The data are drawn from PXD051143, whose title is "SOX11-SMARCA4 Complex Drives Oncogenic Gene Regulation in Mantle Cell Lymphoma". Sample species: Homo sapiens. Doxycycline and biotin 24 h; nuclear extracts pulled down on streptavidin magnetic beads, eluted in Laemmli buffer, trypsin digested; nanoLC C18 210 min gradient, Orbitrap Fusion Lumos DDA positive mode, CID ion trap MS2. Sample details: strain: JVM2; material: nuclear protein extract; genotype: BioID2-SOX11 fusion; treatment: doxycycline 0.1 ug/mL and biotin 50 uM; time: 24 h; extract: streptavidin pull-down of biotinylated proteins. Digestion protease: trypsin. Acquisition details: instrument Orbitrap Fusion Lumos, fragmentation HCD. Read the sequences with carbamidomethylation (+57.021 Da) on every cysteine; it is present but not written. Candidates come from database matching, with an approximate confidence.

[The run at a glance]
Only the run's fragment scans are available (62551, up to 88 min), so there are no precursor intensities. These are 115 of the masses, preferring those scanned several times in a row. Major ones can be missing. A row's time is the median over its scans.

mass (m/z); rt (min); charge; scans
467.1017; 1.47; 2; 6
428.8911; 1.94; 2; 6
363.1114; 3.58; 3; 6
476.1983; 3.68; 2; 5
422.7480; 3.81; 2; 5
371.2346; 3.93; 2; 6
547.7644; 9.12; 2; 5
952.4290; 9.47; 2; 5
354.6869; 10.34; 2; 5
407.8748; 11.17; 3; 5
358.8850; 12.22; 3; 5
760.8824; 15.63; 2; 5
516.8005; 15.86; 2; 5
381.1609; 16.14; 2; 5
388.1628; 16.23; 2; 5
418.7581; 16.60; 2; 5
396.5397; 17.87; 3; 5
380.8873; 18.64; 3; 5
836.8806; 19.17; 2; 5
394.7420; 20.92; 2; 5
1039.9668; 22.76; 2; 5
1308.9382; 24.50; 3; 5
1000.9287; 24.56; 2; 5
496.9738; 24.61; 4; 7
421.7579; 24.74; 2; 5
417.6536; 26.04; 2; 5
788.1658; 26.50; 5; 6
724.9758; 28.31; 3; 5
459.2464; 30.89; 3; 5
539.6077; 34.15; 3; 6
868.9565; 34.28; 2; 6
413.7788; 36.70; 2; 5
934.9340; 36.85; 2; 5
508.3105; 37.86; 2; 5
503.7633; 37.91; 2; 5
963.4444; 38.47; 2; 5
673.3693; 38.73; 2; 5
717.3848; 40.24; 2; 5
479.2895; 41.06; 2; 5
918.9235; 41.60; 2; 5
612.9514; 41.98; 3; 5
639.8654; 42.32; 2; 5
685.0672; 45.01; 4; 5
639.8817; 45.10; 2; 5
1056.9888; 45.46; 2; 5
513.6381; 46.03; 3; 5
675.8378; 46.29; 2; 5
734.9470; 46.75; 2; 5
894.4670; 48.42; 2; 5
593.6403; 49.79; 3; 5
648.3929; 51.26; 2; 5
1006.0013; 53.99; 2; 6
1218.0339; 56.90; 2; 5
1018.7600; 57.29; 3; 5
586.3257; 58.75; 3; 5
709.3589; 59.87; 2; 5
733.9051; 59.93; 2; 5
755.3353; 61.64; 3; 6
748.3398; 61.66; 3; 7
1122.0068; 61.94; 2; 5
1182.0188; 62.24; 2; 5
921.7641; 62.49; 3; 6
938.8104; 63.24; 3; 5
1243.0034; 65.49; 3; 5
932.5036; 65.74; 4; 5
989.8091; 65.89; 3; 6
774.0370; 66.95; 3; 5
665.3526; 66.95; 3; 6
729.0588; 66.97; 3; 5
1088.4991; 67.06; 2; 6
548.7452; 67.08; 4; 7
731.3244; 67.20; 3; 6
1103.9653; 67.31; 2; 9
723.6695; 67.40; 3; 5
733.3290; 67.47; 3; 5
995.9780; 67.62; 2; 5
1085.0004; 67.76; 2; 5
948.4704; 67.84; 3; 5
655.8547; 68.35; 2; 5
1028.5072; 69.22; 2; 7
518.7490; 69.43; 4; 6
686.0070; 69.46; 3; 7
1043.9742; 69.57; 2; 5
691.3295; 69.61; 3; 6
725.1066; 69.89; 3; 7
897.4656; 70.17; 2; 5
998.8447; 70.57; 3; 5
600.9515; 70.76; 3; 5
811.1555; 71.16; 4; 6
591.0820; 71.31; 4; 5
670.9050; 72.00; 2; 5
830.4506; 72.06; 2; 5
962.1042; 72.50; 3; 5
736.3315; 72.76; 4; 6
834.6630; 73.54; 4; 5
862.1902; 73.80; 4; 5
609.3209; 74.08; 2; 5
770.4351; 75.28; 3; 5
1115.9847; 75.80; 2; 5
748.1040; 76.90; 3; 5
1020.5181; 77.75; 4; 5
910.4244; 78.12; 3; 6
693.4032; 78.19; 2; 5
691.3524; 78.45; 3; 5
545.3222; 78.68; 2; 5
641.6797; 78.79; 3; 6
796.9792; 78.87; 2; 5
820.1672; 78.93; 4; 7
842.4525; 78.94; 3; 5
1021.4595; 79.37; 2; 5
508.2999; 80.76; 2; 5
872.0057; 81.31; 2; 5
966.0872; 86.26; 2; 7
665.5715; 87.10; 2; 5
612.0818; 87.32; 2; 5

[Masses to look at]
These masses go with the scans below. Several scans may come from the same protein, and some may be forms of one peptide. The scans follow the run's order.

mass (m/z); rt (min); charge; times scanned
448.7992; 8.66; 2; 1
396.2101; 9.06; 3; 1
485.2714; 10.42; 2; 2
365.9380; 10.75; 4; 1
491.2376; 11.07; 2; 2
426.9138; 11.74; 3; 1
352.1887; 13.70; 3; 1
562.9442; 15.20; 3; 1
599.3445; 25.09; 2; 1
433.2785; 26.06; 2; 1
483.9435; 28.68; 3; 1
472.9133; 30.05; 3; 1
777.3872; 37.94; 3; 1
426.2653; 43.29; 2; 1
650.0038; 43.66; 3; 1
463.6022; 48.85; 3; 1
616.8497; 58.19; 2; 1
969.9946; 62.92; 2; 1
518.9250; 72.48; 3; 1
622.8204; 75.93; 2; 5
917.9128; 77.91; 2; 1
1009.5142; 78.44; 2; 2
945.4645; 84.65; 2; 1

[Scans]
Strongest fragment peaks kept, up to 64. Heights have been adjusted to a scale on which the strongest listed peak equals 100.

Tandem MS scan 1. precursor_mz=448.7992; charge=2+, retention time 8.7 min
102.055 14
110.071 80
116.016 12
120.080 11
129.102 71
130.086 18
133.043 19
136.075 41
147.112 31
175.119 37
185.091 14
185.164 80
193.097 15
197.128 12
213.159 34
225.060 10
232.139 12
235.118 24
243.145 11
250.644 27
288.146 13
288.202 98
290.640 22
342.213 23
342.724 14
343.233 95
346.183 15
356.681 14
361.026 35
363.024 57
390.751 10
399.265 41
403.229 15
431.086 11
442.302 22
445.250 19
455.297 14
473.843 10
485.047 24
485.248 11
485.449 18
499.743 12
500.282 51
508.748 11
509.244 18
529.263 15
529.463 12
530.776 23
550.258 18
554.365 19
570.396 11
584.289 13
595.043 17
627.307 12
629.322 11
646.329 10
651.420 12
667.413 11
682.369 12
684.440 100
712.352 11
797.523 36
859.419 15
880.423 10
Interpretation: VLNKVPVK
Estimated confidence: 99%
Runners-up: none close
Protein: RNA-binding protein 27 (RBM27, Q9P2N5)
Assignments: 129.102 y1-H2O; 130.086 y1-NH3; 147.112 y1; 185.164 a2; 213.159 b2; 342.213 NKV internal; 342.724 y6^2+; 343.233 y3; 390.751 y7-NH3^2+; 399.265 y7^2+; 442.302 y4; 455.297 b4; 554.365 b5; 570.396 y5; 651.420 b6; 667.413 y6-NH3; 684.440 y6; 797.523 y7

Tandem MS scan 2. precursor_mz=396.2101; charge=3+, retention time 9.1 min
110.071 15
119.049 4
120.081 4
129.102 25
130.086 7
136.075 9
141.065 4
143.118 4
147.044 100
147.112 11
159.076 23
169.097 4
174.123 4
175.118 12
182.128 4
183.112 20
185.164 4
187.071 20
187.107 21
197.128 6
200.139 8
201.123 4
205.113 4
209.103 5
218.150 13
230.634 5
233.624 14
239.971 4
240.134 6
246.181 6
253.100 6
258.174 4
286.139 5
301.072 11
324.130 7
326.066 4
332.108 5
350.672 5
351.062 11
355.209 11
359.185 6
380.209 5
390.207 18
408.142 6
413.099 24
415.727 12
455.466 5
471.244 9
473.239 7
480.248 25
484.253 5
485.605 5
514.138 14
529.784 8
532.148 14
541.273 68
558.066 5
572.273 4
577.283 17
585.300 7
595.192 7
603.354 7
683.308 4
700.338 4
Interpretation: QVELQEERR
Estimated confidence: 99%
Runners-up: none close
Protein: Kinesin-like protein KIFC1 (KIFC1, Q9BW19)
Assignments: 175.118 y1; 200.139 a2; 230.634 y3^2+; 350.672 y5-NH3^2+; 359.185 y5^2+; 390.207 prec-H2O^3+; 415.727 y6^2+; 471.244 y7-H2O^2+; 480.248 y7^2+; 529.784 y8^2+; 572.273 y4-NH3; 700.338 y5-NH3

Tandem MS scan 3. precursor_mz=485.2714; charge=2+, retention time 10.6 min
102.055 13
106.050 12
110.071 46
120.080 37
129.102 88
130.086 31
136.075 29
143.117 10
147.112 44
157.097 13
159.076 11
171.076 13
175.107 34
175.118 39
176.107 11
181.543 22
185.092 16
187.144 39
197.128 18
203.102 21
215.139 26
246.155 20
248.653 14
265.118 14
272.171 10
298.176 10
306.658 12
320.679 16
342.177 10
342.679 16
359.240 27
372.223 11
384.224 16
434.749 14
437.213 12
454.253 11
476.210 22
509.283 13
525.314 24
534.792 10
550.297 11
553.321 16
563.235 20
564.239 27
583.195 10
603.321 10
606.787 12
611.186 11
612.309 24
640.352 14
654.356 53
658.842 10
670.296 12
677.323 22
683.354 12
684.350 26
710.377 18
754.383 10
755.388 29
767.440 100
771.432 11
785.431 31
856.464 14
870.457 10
Interpretation: TTLEGHLAK
Estimated confidence: 99%
Runners-up: none close
Protein: Kinesin-like protein KIFC1 (KIFC1, Q9BW19)
Assignments: 102.055 imm. E; 110.071 imm. H; 129.102 y1-H2O; 130.086 y1-NH3; 147.112 y1; 175.107 a2; 185.092 b2-H2O; 203.102 b2; 298.176 b3-H2O; 384.224 y7^2+; 434.749 y8^2+; 437.213 LEGH internal; 525.314 y5; 654.356 y6; 767.440 y7

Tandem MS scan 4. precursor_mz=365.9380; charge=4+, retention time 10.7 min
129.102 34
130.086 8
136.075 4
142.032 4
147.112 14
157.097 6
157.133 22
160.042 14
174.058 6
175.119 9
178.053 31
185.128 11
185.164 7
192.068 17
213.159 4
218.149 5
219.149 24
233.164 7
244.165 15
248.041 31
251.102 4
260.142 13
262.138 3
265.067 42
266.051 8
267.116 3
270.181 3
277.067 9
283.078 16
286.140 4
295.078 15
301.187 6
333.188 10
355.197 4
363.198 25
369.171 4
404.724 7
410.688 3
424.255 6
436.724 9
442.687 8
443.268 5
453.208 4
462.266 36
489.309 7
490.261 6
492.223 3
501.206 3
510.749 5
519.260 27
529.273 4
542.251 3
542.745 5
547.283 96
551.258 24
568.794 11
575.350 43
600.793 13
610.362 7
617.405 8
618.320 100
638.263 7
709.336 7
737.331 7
Interpretation: IFVNDDRHVM[+15.9949]AK
Estimated confidence: 35%
Runners-up: none close
Protein: Interleukin enhancer-binding factor 3 (ILF3, Q12906), if the peptide is right
Assignments: 129.102 y1-H2O; 130.086 y1-NH3; 147.112 y1; 218.149 y2; 233.164 a2; 301.187 y3-CH4SO; 404.724 y7-CH4SO^2+; 436.724 y7^2+; 519.260 y9-CH4SO^2+; 542.251 y9-H2O^2+; 542.745 y9-NH3^2+; 551.258 y9^2+; 568.794 y10-CH4SO^2+; 600.793 y10^2+

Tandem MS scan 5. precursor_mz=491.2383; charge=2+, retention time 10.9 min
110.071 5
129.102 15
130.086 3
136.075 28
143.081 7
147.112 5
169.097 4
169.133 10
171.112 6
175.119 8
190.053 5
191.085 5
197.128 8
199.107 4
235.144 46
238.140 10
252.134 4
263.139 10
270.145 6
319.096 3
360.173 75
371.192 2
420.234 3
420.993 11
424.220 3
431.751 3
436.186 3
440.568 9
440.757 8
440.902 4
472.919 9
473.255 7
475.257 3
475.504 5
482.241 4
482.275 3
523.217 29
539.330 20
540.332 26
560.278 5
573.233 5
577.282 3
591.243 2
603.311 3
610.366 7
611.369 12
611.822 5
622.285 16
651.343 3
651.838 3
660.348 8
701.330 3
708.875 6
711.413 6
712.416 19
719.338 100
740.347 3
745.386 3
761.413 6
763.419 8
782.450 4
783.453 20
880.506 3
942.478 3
Interpretation: YVPVSCEK
Estimated confidence: 99%
Runners-up: none close
Protein: Kinesin-like protein KIFC1 (KIFC1, Q9BW19)
Assignments: 129.102 y1-H2O; 130.086 y1-NH3; 136.075 imm. Y; 147.112 y1; 169.133 VP-CO internal; 197.128 VP internal; 235.144 a2; 263.139 b2; 360.173 y6^2+; 436.186 y3; 523.217 y4; 573.233 PVSCE internal; 622.285 y5; 701.330 y6-H2O; 719.338 y6
Likely also present: TPATAPVPAR (2+), giving 175.119 y1; 199.107 b2; 270.145 b3; 371.192 b4; 539.330 y5; 610.366 y6; 711.413 y7; 782.450 y8

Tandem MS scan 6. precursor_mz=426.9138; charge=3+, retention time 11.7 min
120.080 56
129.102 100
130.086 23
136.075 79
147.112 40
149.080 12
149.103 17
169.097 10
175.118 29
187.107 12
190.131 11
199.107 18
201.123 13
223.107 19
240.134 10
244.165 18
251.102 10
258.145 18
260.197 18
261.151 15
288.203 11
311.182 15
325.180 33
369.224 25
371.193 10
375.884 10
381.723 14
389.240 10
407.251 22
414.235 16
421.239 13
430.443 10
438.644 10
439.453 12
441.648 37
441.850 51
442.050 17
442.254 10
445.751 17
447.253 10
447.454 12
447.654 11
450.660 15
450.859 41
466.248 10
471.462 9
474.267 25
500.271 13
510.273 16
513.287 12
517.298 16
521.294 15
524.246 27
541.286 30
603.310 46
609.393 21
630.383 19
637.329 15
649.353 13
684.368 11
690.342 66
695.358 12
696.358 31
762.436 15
Interpretation: RLHNQLQELK
Estimated confidence: 99%
Runners-up: none close
Protein: Kinesin-like protein KIFC1 (KIFC1, Q9BW19)
Assignments: 129.102 y1-H2O; 130.086 y1-NH3; 147.112 y1; 260.197 y2; 261.151 b4^2+; 325.180 b5^2+; 371.193 LQE internal; 381.723 b6^2+; 389.240 y3; 407.251 b3; 421.239 prec-NH3^3+; 445.751 b7^2+; 500.271 y4-NH3; 510.273 b8^2+; 517.298 y4; 521.294 b4; 630.383 y5; 649.353 b5; 762.436 b6

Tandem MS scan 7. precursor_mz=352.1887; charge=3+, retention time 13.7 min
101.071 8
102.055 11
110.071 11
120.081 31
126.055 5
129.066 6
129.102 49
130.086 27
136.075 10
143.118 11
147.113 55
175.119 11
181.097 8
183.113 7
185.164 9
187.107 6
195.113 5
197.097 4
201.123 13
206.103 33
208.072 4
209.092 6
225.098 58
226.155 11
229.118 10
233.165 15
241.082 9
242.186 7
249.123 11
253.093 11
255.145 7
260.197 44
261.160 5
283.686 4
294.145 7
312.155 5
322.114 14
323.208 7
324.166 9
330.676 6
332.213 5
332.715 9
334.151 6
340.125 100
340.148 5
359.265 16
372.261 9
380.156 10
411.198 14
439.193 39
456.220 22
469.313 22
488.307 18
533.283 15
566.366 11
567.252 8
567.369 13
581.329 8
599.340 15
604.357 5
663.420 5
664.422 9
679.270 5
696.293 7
Interpretation: SHDVQEVLK
Estimated confidence: 99%
Runners-up: none close
Protein: RNA-binding protein 27 (RBM27, Q9P2N5)
Assignments: 101.071 imm. Q; 102.055 imm. E; 110.071 imm. H; 129.102 y1-H2O; 130.086 y1-NH3; 147.113 y1; 201.123 EV-CO internal; 225.098 b2; 229.118 EV internal; 242.186 y2-H2O; 253.093 HD internal; 260.197 y2; 322.114 b3-H2O; 340.125 b3; 359.265 y3; 411.198 a4; 439.193 b4; 488.307 y4; 567.252 b5; 599.340 y5-NH3; 679.270 b6-NH3; 696.293 b6
Likely also present: IFEPPPPKK (3+), giving 261.160 b2; 372.261 y3; 469.313 y4; 566.366 y5; 663.420 y6

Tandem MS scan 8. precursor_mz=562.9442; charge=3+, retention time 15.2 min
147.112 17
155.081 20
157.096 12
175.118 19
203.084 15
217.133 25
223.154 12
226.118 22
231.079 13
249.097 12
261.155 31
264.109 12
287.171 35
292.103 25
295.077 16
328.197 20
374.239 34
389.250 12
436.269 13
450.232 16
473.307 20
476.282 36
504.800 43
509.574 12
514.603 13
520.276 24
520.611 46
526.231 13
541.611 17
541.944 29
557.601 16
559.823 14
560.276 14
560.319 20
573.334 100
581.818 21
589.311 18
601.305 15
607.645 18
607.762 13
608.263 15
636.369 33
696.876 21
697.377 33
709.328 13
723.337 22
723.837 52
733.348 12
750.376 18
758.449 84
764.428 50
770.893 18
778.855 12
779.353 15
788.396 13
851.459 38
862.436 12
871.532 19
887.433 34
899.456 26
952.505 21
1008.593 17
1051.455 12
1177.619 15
Interpretation: M[+15.9949]M[+15.9949]SKPQTSGAYVLNK
Estimated confidence: 99%
Runners-up: none close
Protein: RNA-binding protein 27 (RBM27, Q9P2N5)
Assignments: 147.112 y1; 231.079 b2-CH4SO; 261.155 y2; 295.077 b2; 374.239 y3; 473.307 y4; 526.231 b10^2+; 541.611 prec-CH4SO^3+; 541.944 prec-CH4SO^3+ isotope; 589.311 y11^2+; 607.762 b11^2+; 608.263 b11^2+ isotope; 636.369 y5; 696.876 y13^2+; 697.377 y13^2+ isotope; 764.428 y7; 851.459 y8; 952.505 y9; 1051.455 b10; 1177.619 y11

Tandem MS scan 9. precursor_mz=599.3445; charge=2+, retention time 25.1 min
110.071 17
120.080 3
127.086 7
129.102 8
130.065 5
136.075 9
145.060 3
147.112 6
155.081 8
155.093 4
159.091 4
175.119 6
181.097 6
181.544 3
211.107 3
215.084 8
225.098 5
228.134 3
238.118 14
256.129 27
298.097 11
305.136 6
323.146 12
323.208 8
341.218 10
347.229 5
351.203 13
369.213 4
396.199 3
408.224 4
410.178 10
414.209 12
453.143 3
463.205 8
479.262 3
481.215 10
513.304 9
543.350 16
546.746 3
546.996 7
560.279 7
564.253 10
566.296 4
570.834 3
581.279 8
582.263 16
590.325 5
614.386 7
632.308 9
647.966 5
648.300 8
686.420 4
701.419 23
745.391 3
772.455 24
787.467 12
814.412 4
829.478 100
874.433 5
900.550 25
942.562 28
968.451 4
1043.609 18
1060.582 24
Interpretation: GPTLGASAPVTVK
Estimated confidence: 99%
Runners-up: none close
Protein: E3 ubiquitin-protein ligase MSL2 (MSL2, Q9HCI7)
Assignments: 127.086 a2; 129.102 y1-H2O; 147.112 y1; 155.081 b2; 228.134 a3; 238.118 b3-H2O; 256.129 b3; 341.218 a4; 347.229 y3; 351.203 b4-H2O; 369.213 b4; 408.224 b5-H2O; 479.262 b6-H2O; 513.304 y11-H2O^2+; 543.350 y5; 566.296 b7-H2O; 570.834 y12^2+; 614.386 y6; 701.419 y7; 772.455 y8; 829.478 y9; 942.562 y10; 1043.609 y11

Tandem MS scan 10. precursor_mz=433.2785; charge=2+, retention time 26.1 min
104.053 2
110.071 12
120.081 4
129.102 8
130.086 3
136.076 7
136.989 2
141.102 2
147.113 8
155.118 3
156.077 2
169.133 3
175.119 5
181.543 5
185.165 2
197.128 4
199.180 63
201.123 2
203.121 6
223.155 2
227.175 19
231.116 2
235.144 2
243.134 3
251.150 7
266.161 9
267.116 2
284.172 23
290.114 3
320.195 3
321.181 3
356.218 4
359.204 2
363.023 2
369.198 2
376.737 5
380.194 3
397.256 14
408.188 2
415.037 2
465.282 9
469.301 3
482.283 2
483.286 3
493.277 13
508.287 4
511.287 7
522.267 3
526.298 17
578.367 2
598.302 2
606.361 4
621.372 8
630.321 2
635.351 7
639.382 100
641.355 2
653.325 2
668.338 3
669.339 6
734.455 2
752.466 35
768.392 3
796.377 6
Interpretation: IIIELHK
Estimated confidence: 99%
Runners-up: none close
Protein: Transformation/transcription domain-associated protein (TRRAP, Q9Y4A5)
Assignments: 110.071 imm. H; 129.102 y1-H2O; 130.086 y1-NH3; 147.113 y1; 199.180 a2; 223.155 LH-CO internal; 227.175 b2; 243.134 IE internal; 251.150 LH internal; 266.161 y2-H2O; 284.172 y2; 320.195 y5^2+; 356.218 IIE internal; 376.737 y6^2+; 380.194 ELH internal; 397.256 y3; 469.301 b4; 493.277 IELH internal; 508.287 y4-H2O; 526.298 y4; 621.372 y5-H2O; 639.382 y5; 734.455 y6-H2O; 752.466 y6

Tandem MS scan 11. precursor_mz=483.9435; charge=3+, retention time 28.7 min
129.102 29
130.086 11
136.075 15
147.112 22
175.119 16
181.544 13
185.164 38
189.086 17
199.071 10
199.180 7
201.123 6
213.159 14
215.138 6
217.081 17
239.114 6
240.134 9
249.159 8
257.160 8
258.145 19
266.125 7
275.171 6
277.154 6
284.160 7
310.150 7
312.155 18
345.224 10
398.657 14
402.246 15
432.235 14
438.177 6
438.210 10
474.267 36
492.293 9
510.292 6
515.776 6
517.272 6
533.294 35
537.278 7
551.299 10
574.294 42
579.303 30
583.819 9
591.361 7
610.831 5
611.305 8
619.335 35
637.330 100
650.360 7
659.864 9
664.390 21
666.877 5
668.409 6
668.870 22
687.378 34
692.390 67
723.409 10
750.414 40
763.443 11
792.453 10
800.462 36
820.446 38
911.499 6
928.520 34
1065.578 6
Interpretation: IVATHQLLGDVQR
Estimated confidence: 99%
Runners-up: none close
Protein: PHD finger protein 20 (PHF20, Q9BVI0)
Assignments: 175.119 y1; 185.164 a2; 213.159 b2; 310.150 ATH internal; 402.246 y3; 438.210 ATHQ internal; 492.293 HQLL internal; 517.272 y4; 533.294 y9^2+; 574.294 y5; 583.819 y10^2+; 619.335 y11^2+; 650.360 b6; 659.864 y12-H2O^2+; 668.870 y12^2+; 687.378 y6; 763.443 b7; 800.462 y7; 911.499 y8-NH3; 928.520 y8; 1065.578 y9
Likely also present: RFQFLQK (2+), giving 147.112 y1; 275.171 y2; 432.235 b3; 579.303 b4; 692.390 b5; 820.446 b6

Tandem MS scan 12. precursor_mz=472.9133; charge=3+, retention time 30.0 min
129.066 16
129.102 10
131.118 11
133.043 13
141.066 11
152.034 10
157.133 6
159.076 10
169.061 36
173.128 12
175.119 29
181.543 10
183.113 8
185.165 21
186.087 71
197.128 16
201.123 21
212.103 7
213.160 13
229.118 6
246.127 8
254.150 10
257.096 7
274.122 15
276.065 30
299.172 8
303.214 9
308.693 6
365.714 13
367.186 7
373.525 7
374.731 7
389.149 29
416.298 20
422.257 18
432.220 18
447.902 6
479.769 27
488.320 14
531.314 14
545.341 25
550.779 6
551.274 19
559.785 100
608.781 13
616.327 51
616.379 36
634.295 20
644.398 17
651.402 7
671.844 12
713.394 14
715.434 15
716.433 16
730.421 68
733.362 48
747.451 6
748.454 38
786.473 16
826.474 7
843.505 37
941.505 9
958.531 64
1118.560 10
Interpretation: GQLCDLNAELKR
Estimated confidence: 99%
Runners-up: none close
Protein: Kinesin-like protein KIFC1 (KIFC1, Q9BW19)
Assignments: 133.043 imm. C(cam); 169.061 b2-NH3; 175.119 y1; 186.087 b2; 201.123 DL-CO internal; 229.118 DL internal; 246.127 LC-CO internal; 274.122 LC internal; 276.065 CD internal; 299.172 b3; 303.214 y2; 308.693 y5^2+; 365.714 y6^2+; 373.525 y9^3+; 389.149 LCD internal; 416.298 y3; 422.257 y7^2+; 479.769 y8^2+; 545.341 y4; 550.779 y9-H2O^2+; 551.274 y9-NH3^2+; 559.785 y9^2+; 616.327 y10^2+; 616.379 y5; 671.844 y11-NH3^2+; 713.394 y6-NH3; 730.421 y6; 826.474 y7-NH3; 843.505 y7; 941.505 y8-NH3; 958.531 y8; 1118.560 y9
Likely also present: ASAALAALEK (2+), giving 159.076 b2; 531.314 y5; 644.398 y6; 715.434 y7; 786.473 y8

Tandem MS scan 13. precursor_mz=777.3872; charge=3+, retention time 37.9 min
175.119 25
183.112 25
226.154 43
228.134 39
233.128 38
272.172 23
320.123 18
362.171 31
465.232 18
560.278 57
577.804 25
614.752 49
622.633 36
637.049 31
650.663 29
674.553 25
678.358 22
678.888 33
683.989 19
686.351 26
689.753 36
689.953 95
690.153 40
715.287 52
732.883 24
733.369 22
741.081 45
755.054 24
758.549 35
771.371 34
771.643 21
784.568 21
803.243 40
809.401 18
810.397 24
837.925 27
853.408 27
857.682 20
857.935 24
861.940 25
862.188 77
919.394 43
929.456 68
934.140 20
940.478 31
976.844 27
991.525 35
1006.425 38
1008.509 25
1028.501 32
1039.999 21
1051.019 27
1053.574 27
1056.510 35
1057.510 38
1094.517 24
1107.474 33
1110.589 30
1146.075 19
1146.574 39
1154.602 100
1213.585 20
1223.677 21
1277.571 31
Interpretation: TQTQ[+0.9840]RPNLIGLTSGDM[+15.9949]DVNPR
Estimated confidence: 45%
Runners-up: TQTQRPN[+0.9840]LIGLTSGDM[+15.9949]DVNPR, probability 40%; TQ[+0.9840]TQRPNLIGLTSGDM[+15.9949]DVNPR, probability 10%
Same sequence; the site is what is uncertain.
Protein: RNA-binding protein 27 (RBM27, Q9P2N5)
Assignments for the leading candidate: 175.119 y1; 272.172 y2; 809.401 y15^2+; 919.394 y8; 940.478 b8; 1006.425 y9; 1051.019 y19^2+; 1053.574 b9; 1107.474 y10; 1110.589 b10; 1213.585 y12-CH4SO; 1223.677 b11; 1277.571 y12

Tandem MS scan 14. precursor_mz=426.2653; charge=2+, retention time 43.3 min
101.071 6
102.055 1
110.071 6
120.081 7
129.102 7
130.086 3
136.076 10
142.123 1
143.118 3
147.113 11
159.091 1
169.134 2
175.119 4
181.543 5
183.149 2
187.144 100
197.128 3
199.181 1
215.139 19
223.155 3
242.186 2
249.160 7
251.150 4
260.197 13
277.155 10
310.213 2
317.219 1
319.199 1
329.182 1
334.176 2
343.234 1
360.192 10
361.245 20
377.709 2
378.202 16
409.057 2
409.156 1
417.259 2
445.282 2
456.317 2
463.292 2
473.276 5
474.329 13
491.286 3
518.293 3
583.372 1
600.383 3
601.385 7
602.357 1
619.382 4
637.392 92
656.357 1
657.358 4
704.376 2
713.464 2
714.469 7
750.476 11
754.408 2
Interpretation: TLYLTLK
Estimated confidence: 99%
Runners-up: none close
Protein: Transformation/transcription domain-associated protein (TRRAP, Q9Y4A5) (or a close relative)
Assignments: 129.102 y1-H2O; 130.086 y1-NH3; 136.076 imm. Y; 147.113 y1; 187.144 a2; 197.128 b2-H2O; 215.139 b2; 242.186 y2-H2O; 249.160 LY-CO internal; 260.197 y2; 277.155 LY internal; 319.199 y5^2+; 343.234 y3-H2O; 360.192 b3-H2O; 361.245 y3; 378.202 b3; 417.259 prec-H2O^2+; 456.317 y4-H2O; 463.292 a4; 473.276 b4-H2O; 474.329 y4; 491.286 b4; 619.382 y5-H2O; 637.392 y5; 750.476 y6

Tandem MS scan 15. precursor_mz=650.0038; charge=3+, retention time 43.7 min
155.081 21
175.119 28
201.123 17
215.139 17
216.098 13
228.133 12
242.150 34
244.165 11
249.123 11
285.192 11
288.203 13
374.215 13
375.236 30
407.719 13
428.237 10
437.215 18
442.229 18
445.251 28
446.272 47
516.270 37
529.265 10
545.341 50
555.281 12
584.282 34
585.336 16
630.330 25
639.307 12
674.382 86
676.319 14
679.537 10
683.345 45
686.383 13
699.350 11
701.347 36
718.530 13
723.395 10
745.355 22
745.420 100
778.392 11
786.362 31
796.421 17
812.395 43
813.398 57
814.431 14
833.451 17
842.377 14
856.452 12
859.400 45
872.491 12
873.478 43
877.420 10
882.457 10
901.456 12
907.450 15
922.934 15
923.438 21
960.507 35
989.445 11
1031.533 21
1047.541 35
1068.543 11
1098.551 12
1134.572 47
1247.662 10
Interpretation: LQTSEAALSSSQAEVASLR
Estimated confidence: 99%
Runners-up: none close
Protein: Kinesin-like protein KIFC1 (KIFC1, Q9BW19)
Assignments: 175.119 y1; 201.123 LS internal; 216.098 SQ internal; 242.150 b2; 288.203 y2; 375.236 y3; 428.237 y8-H2O^2+; 446.272 y4; 545.341 y5; 674.382 y6; 701.347 b7; 745.420 y7; 796.421 b8-H2O; 814.431 b8; 856.452 y8-NH3; 873.478 y8; 901.456 b9; 960.507 y9; 1047.541 y10; 1134.572 y11; 1247.662 y12
Likely also present: HDIAFVEFENDGQAGAAR (3+), giving 374.215 y4; 437.215 b4; 445.251 y5; 584.282 b5; 630.330 y7; 745.355 y8; 812.395 b7; 859.400 y9

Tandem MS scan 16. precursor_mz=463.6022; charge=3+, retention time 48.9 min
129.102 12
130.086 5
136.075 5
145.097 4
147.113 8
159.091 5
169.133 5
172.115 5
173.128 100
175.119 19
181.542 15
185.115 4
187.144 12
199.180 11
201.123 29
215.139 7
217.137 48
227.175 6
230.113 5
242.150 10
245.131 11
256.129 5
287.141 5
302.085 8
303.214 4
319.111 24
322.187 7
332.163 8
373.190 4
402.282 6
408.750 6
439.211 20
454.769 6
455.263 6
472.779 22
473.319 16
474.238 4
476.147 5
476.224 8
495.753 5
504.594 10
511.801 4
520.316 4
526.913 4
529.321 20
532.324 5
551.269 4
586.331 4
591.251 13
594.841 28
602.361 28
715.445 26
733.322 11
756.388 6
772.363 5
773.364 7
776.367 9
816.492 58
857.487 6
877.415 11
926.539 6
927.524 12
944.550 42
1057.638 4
Interpretation: SLMIQTLEAVKR
Estimated confidence: 99%
Runners-up: none close
Protein: Small ribosomal subunit protein uS7m (MRPS7, Q9Y2R9)
Assignments: 173.128 a2; 175.119 y1; 187.144 TL-CO internal; 201.123 b2; 215.139 TL internal; 217.137 LM-CO internal; 230.113 QT internal; 242.150 IQ internal; 245.131 LM internal; 303.214 y2; 332.163 b3; 373.190 MIQ internal; 402.282 y3; 408.750 y7^2+; 472.779 y8^2+; 473.319 y4; 474.238 MIQT internal; 520.316 y9-H2O^2+; 529.321 y9^2+; 586.331 y10-NH3^2+; 594.841 y10^2+; 602.361 y5; 715.445 y6; 816.492 y7; 926.539 y8-H2O; 927.524 y8-NH3; 944.550 y8; 1057.638 y9

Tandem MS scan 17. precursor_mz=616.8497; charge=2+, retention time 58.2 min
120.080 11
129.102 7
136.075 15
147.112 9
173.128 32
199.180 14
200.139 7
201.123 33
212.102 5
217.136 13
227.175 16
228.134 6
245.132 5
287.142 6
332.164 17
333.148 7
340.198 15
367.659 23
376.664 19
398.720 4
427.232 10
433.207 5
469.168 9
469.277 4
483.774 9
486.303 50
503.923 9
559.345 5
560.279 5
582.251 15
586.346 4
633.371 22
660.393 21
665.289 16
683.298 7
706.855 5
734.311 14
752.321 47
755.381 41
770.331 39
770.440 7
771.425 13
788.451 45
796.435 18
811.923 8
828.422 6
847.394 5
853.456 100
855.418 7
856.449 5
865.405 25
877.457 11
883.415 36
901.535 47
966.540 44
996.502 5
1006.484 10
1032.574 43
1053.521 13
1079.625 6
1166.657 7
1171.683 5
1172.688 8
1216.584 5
Against scan 16, the neutral mass is about 156.10 Da lighter. Recurring here: that scan's b2 and b3. Shifted by that mass: that scan's y2 to 147.112 (y1 here), y6 to 559.345 (y5 here), y7 to 660.393 (y6 here), y8 to 788.451 (y7 here), y9 to 901.535 (y8 here).
Interpretation: SLMIQTLEAVK
Estimated confidence: 99%
Runners-up: none close
Protein: Small ribosomal subunit protein uS7m (MRPS7, Q9Y2R9)
Assignments: 129.102 y1-H2O; 147.112 y1; 173.128 a2; 201.123 b2; 332.164 b3; 559.345 y5; 660.393 y6; 770.440 y7-H2O; 771.425 y7-NH3; 788.451 y7; 901.535 y8; 1032.574 y9
Likely also present: HSDELTSLLGYFPNKK (3+), giving 469.168 b4; 486.303 y4; 582.251 b5; 633.371 y5; 683.298 b6; 770.331 b7; 796.435 y6; 853.456 y7; 883.415 b8; 966.540 y8; 996.502 b9; 1053.521 b10; 1079.625 y9; 1166.657 y10; 1216.584 b11

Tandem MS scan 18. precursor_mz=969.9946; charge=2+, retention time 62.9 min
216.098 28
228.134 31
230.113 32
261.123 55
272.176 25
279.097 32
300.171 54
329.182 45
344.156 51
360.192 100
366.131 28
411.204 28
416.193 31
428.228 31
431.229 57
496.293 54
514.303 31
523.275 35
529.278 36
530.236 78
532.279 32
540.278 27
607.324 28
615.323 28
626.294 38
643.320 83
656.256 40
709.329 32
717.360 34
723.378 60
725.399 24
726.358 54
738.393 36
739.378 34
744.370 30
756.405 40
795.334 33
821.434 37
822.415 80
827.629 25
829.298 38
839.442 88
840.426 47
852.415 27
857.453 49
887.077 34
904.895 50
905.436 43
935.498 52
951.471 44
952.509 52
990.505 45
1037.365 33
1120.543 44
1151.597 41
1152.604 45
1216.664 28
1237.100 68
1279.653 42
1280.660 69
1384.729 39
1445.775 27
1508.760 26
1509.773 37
Interpretation: [+42.0106]-AFVATQGATVVDQTTLM[+15.9949]K
Estimated confidence: 99%
Runners-up: none close
Protein: Transformation/transcription domain-associated protein (TRRAP, Q9Y4A5)
Assignments: 261.123 b2; 360.192 b3; 431.229 b4; 532.279 b5; 717.360 b7; 852.415 y7; 951.471 y8; 1151.597 y10; 1152.604 y10 isotope; 1279.653 y12; 1508.760 y14; 1509.773 y14 isotope

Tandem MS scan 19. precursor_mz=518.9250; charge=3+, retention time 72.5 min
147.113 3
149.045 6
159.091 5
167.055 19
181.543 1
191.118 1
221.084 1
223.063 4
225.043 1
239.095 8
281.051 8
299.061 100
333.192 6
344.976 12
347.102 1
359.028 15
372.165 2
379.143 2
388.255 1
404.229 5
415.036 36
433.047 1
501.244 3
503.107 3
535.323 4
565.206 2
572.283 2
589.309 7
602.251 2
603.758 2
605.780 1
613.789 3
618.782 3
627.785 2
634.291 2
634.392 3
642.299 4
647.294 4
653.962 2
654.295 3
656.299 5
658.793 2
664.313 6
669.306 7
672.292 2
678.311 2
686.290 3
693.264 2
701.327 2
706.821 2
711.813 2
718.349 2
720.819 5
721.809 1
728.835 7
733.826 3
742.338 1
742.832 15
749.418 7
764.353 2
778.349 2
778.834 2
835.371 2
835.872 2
Interpretation: AFCADQLDVFLQK
Estimated confidence: 90%
Runners-up: none close
Protein: RNA-binding protein 27 (RBM27, Q9P2N5)
Assignments: 147.113 y1; 191.118 a2; 379.143 b3; 388.255 y3; 535.323 y4; 565.206 b5; 634.392 y5; 693.264 b6; 749.418 y6

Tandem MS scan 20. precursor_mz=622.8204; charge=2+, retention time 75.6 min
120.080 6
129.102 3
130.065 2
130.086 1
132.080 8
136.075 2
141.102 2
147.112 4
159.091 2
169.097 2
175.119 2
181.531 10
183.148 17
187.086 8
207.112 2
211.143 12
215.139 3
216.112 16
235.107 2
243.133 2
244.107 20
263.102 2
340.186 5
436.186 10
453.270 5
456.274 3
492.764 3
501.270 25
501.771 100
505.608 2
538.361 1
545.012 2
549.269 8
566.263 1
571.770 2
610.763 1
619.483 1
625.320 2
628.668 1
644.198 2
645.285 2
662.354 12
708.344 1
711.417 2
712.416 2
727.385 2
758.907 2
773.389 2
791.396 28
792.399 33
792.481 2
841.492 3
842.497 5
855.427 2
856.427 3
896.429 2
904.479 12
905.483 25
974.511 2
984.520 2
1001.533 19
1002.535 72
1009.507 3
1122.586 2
Interpretation: GWPLELICEK
Estimated confidence: 50%
Runners-up: GWPLELLCEK, probability 50%
The sequence fits with Ile and with Leu.
Protein: Interleukin enhancer-binding factor 3 (ILF3, Q12906) (or a close relative)
Assignments for the leading candidate: 129.102 y1-H2O; 130.086 y1-NH3; 147.112 y1; 159.091 imm. W; 216.112 a2; 244.107 b2; 340.186 PLE internal; 436.186 y3; 453.270 PLEL internal; 501.270 y8^2+; 549.269 y4; 662.354 y5; 773.389 y6-H2O; 791.396 y6; 904.479 y7; 1001.533 y8

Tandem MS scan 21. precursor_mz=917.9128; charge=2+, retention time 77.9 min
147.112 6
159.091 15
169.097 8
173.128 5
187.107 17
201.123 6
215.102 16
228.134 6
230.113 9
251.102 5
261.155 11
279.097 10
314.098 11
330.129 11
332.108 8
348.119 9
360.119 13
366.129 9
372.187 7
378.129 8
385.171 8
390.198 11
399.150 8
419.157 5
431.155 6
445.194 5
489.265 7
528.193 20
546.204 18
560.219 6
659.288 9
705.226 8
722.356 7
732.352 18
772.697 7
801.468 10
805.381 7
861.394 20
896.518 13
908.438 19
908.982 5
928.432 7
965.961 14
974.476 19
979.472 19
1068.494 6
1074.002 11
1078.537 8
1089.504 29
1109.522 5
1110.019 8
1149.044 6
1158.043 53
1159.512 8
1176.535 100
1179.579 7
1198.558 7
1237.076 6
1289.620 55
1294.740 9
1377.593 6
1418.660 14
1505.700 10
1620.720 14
Interpretation: DVDSEISDLENEVENK
Estimated confidence: 99%
Runners-up: none close
Protein: Structural maintenance of chromosomes protein 6 (SMC6, Q96SB8)
Assignments: 147.112 y1; 173.128 IS-CO internal; 187.107 a2; 201.123 IS internal; 215.102 b2; 261.155 y2; 314.098 DSE-H2O internal; 330.129 b3; 332.108 DSE internal; 372.187 y3-H2O; 390.198 y3; 399.150 b4-H2O; 445.194 DSEI internal; 489.265 y4; 528.193 b5-H2O; 546.204 b5; 659.288 b6; 732.352 y6; 861.394 y7; 974.476 y8; 1089.504 y9; 1159.512 y10-NH3; 1176.535 y10; 1289.620 y11; 1418.660 y12; 1505.700 y13; 1620.720 y14

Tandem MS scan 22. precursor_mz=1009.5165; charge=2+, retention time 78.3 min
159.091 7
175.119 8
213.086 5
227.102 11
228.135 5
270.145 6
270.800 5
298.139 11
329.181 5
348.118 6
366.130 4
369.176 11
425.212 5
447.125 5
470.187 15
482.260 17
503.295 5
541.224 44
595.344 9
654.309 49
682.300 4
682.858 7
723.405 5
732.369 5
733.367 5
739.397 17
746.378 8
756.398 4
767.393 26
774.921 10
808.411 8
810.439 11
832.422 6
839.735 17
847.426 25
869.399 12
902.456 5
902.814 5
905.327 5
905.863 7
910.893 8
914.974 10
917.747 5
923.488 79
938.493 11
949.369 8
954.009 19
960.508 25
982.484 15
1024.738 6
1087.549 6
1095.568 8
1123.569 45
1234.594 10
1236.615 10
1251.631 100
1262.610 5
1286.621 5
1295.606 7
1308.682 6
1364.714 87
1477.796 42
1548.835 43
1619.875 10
Interpretation: GDPEAALIQYLTNEEARK
Estimated confidence: 99%
Runners-up: none close
Protein: RNA-binding protein 27 (RBM27, Q9P2N5)
Assignments: 213.086 DP internal; 227.102 PE internal; 298.139 PEA internal; 329.181 LTN internal; 369.176 PEAA internal; 470.187 b5; 482.260 PEAAL internal; 503.295 y4; 541.224 b6; 595.344 PEAALI internal; 654.309 b7; 682.858 y11^2+; 739.397 y12^2+; 746.378 y6; 767.393 b8; 774.921 y13^2+; 810.439 y14^2+; 847.426 y7; 914.974 y16-NH3^2+; 923.488 y16^2+; 960.508 y8; 1123.569 y9; 1234.594 y10-NH3; 1251.631 y10; 1364.714 y11; 1477.796 y12; 1548.835 y13; 1619.875 y14

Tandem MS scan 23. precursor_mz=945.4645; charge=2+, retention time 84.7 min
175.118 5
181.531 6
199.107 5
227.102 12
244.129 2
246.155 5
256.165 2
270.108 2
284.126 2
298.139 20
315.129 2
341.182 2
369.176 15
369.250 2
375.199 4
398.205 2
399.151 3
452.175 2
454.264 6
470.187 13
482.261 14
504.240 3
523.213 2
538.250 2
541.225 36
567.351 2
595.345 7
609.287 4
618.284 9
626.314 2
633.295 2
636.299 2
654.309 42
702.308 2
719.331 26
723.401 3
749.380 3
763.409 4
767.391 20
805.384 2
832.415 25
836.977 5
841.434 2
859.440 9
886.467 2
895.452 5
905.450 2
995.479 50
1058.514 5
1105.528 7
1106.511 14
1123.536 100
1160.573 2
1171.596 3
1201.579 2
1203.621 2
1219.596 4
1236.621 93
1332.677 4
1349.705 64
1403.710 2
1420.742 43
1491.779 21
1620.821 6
Compared with scan 22, the neutral mass is about 128.10 Da lighter. Recurring here: that scan's b5, b6, b7 and b8. Shifted by that mass: scan 22's y4 to 375.199 (y3 here), y6 to 618.284 (y5 here), y7 to 719.331 (y6 here), y8 to 832.415 (y7 here), y9 to 995.479 (y8 here).
Interpretation: GDPEAALIQYLTNEEAR
Estimated confidence: 99%
Runners-up: none close
Protein: RNA-binding protein 27 (RBM27, Q9P2N5)
Assignments: 175.118 y1; 199.107 PE-CO internal; 227.102 PE internal; 246.155 y2; 256.165 AAL internal; 270.108 b3; 298.139 PEA internal; 369.176 PEAA internal; 369.250 AALI internal; 375.199 y3; 399.151 b4; 452.175 b5-H2O; 470.187 b5; 482.261 PEAAL internal; 504.240 y4; 523.213 b6-H2O; 541.225 b6; 595.345 PEAALI internal; 618.284 y5; 626.314 a7; 636.299 b7-H2O; 654.309 b7; 702.308 y6-NH3; 719.331 y6; 749.380 b8-H2O; 767.391 b8; 832.415 y7; 859.440 y15^2+; 895.452 b9; 995.479 y8; 1058.514 b10; 1105.528 y9-H2O; 1106.511 y9-NH3; 1123.536 y9; 1171.596 b11; 1219.596 y10-NH3; 1236.621 y10; 1332.677 y11-NH3; 1349.705 y11; 1403.710 y12-NH3; 1420.742 y12; 1491.779 y13; 1620.821 y14

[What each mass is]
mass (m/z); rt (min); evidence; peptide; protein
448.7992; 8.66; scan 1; VLNKVPVK; RBM27
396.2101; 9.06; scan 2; QVELQEERR; KIFC1
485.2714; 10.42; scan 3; TTLEGHLAK; KIFC1
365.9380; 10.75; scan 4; IFVNDDRHVM[+15.9949]AK (only a guess); ILF3, if the peptide is right
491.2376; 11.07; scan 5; YVPVSCEK; KIFC1
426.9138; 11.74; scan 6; RLHNQLQELK; KIFC1
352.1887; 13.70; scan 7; SHDVQEVLK; RBM27
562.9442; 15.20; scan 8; M[+15.9949]M[+15.9949]SKPQTSGAYVLNK; RBM27
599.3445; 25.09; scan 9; GPTLGASAPVTVK; MSL2
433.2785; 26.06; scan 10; IIIELHK; TRRAP
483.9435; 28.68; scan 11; IVATHQLLGDVQR; PHF20
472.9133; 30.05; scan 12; GQLCDLNAELKR; KIFC1
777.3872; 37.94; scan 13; TQTQ[+0.9840]RPNLIGLTSGDM[+15.9949]DVNPR (site uncertain); RBM27
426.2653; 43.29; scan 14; TLYLTLK; TRRAP (or a close relative)
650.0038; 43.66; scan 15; LQTSEAALSSSQAEVASLR; KIFC1
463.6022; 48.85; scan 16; SLMIQTLEAVKR; MRPS7
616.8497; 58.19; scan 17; SLMIQTLEAVK; MRPS7
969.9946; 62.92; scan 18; [+42.0106]-AFVATQGATVVDQTTLM[+15.9949]K; TRRAP
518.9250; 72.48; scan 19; AFCADQLDVFLQK; RBM27
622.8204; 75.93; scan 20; GWPLELICEK (I or L uncertain); ILF3 (or a close relative)
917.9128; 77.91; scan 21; DVDSEISDLENEVENK; SMC6
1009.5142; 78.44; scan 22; GDPEAALIQYLTNEEARK; RBM27
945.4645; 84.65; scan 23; GDPEAALIQYLTNEEAR; RBM27

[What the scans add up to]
- Scans 1, 7, 8, 13, 19, 22 and 23: 7 peptides of RNA-binding protein 27 (RBM27, Q9P2N5). These scans cover residues 47-59, 511-531, 636-653, 731-749 and 806-814 of its 1060 residues.
- Scans 2, 3, 5, 6, 12 and 15: 6 peptides of Kinesin-like protein KIFC1 (KIFC1, Q9BW19). These scans cover residues 141-152, 186-194, 234-242, 255-273, 299-308 and 504-511 of its 673 residues.
- Scans 10, 14 and 18: 3 peptides of Transformation/transcription domain-associated protein (TRRAP, Q9Y4A5). These scans cover residues 2-19, 135-141 and 3271-3277 of its 3859 residues. 1 of the peptides could also come from a close relative.
- Scans 16 and 17: 2 peptides of Small ribosomal subunit protein uS7m (MRPS7, Q9Y2R9). These scans cover residues 109-120 of its 242 residues.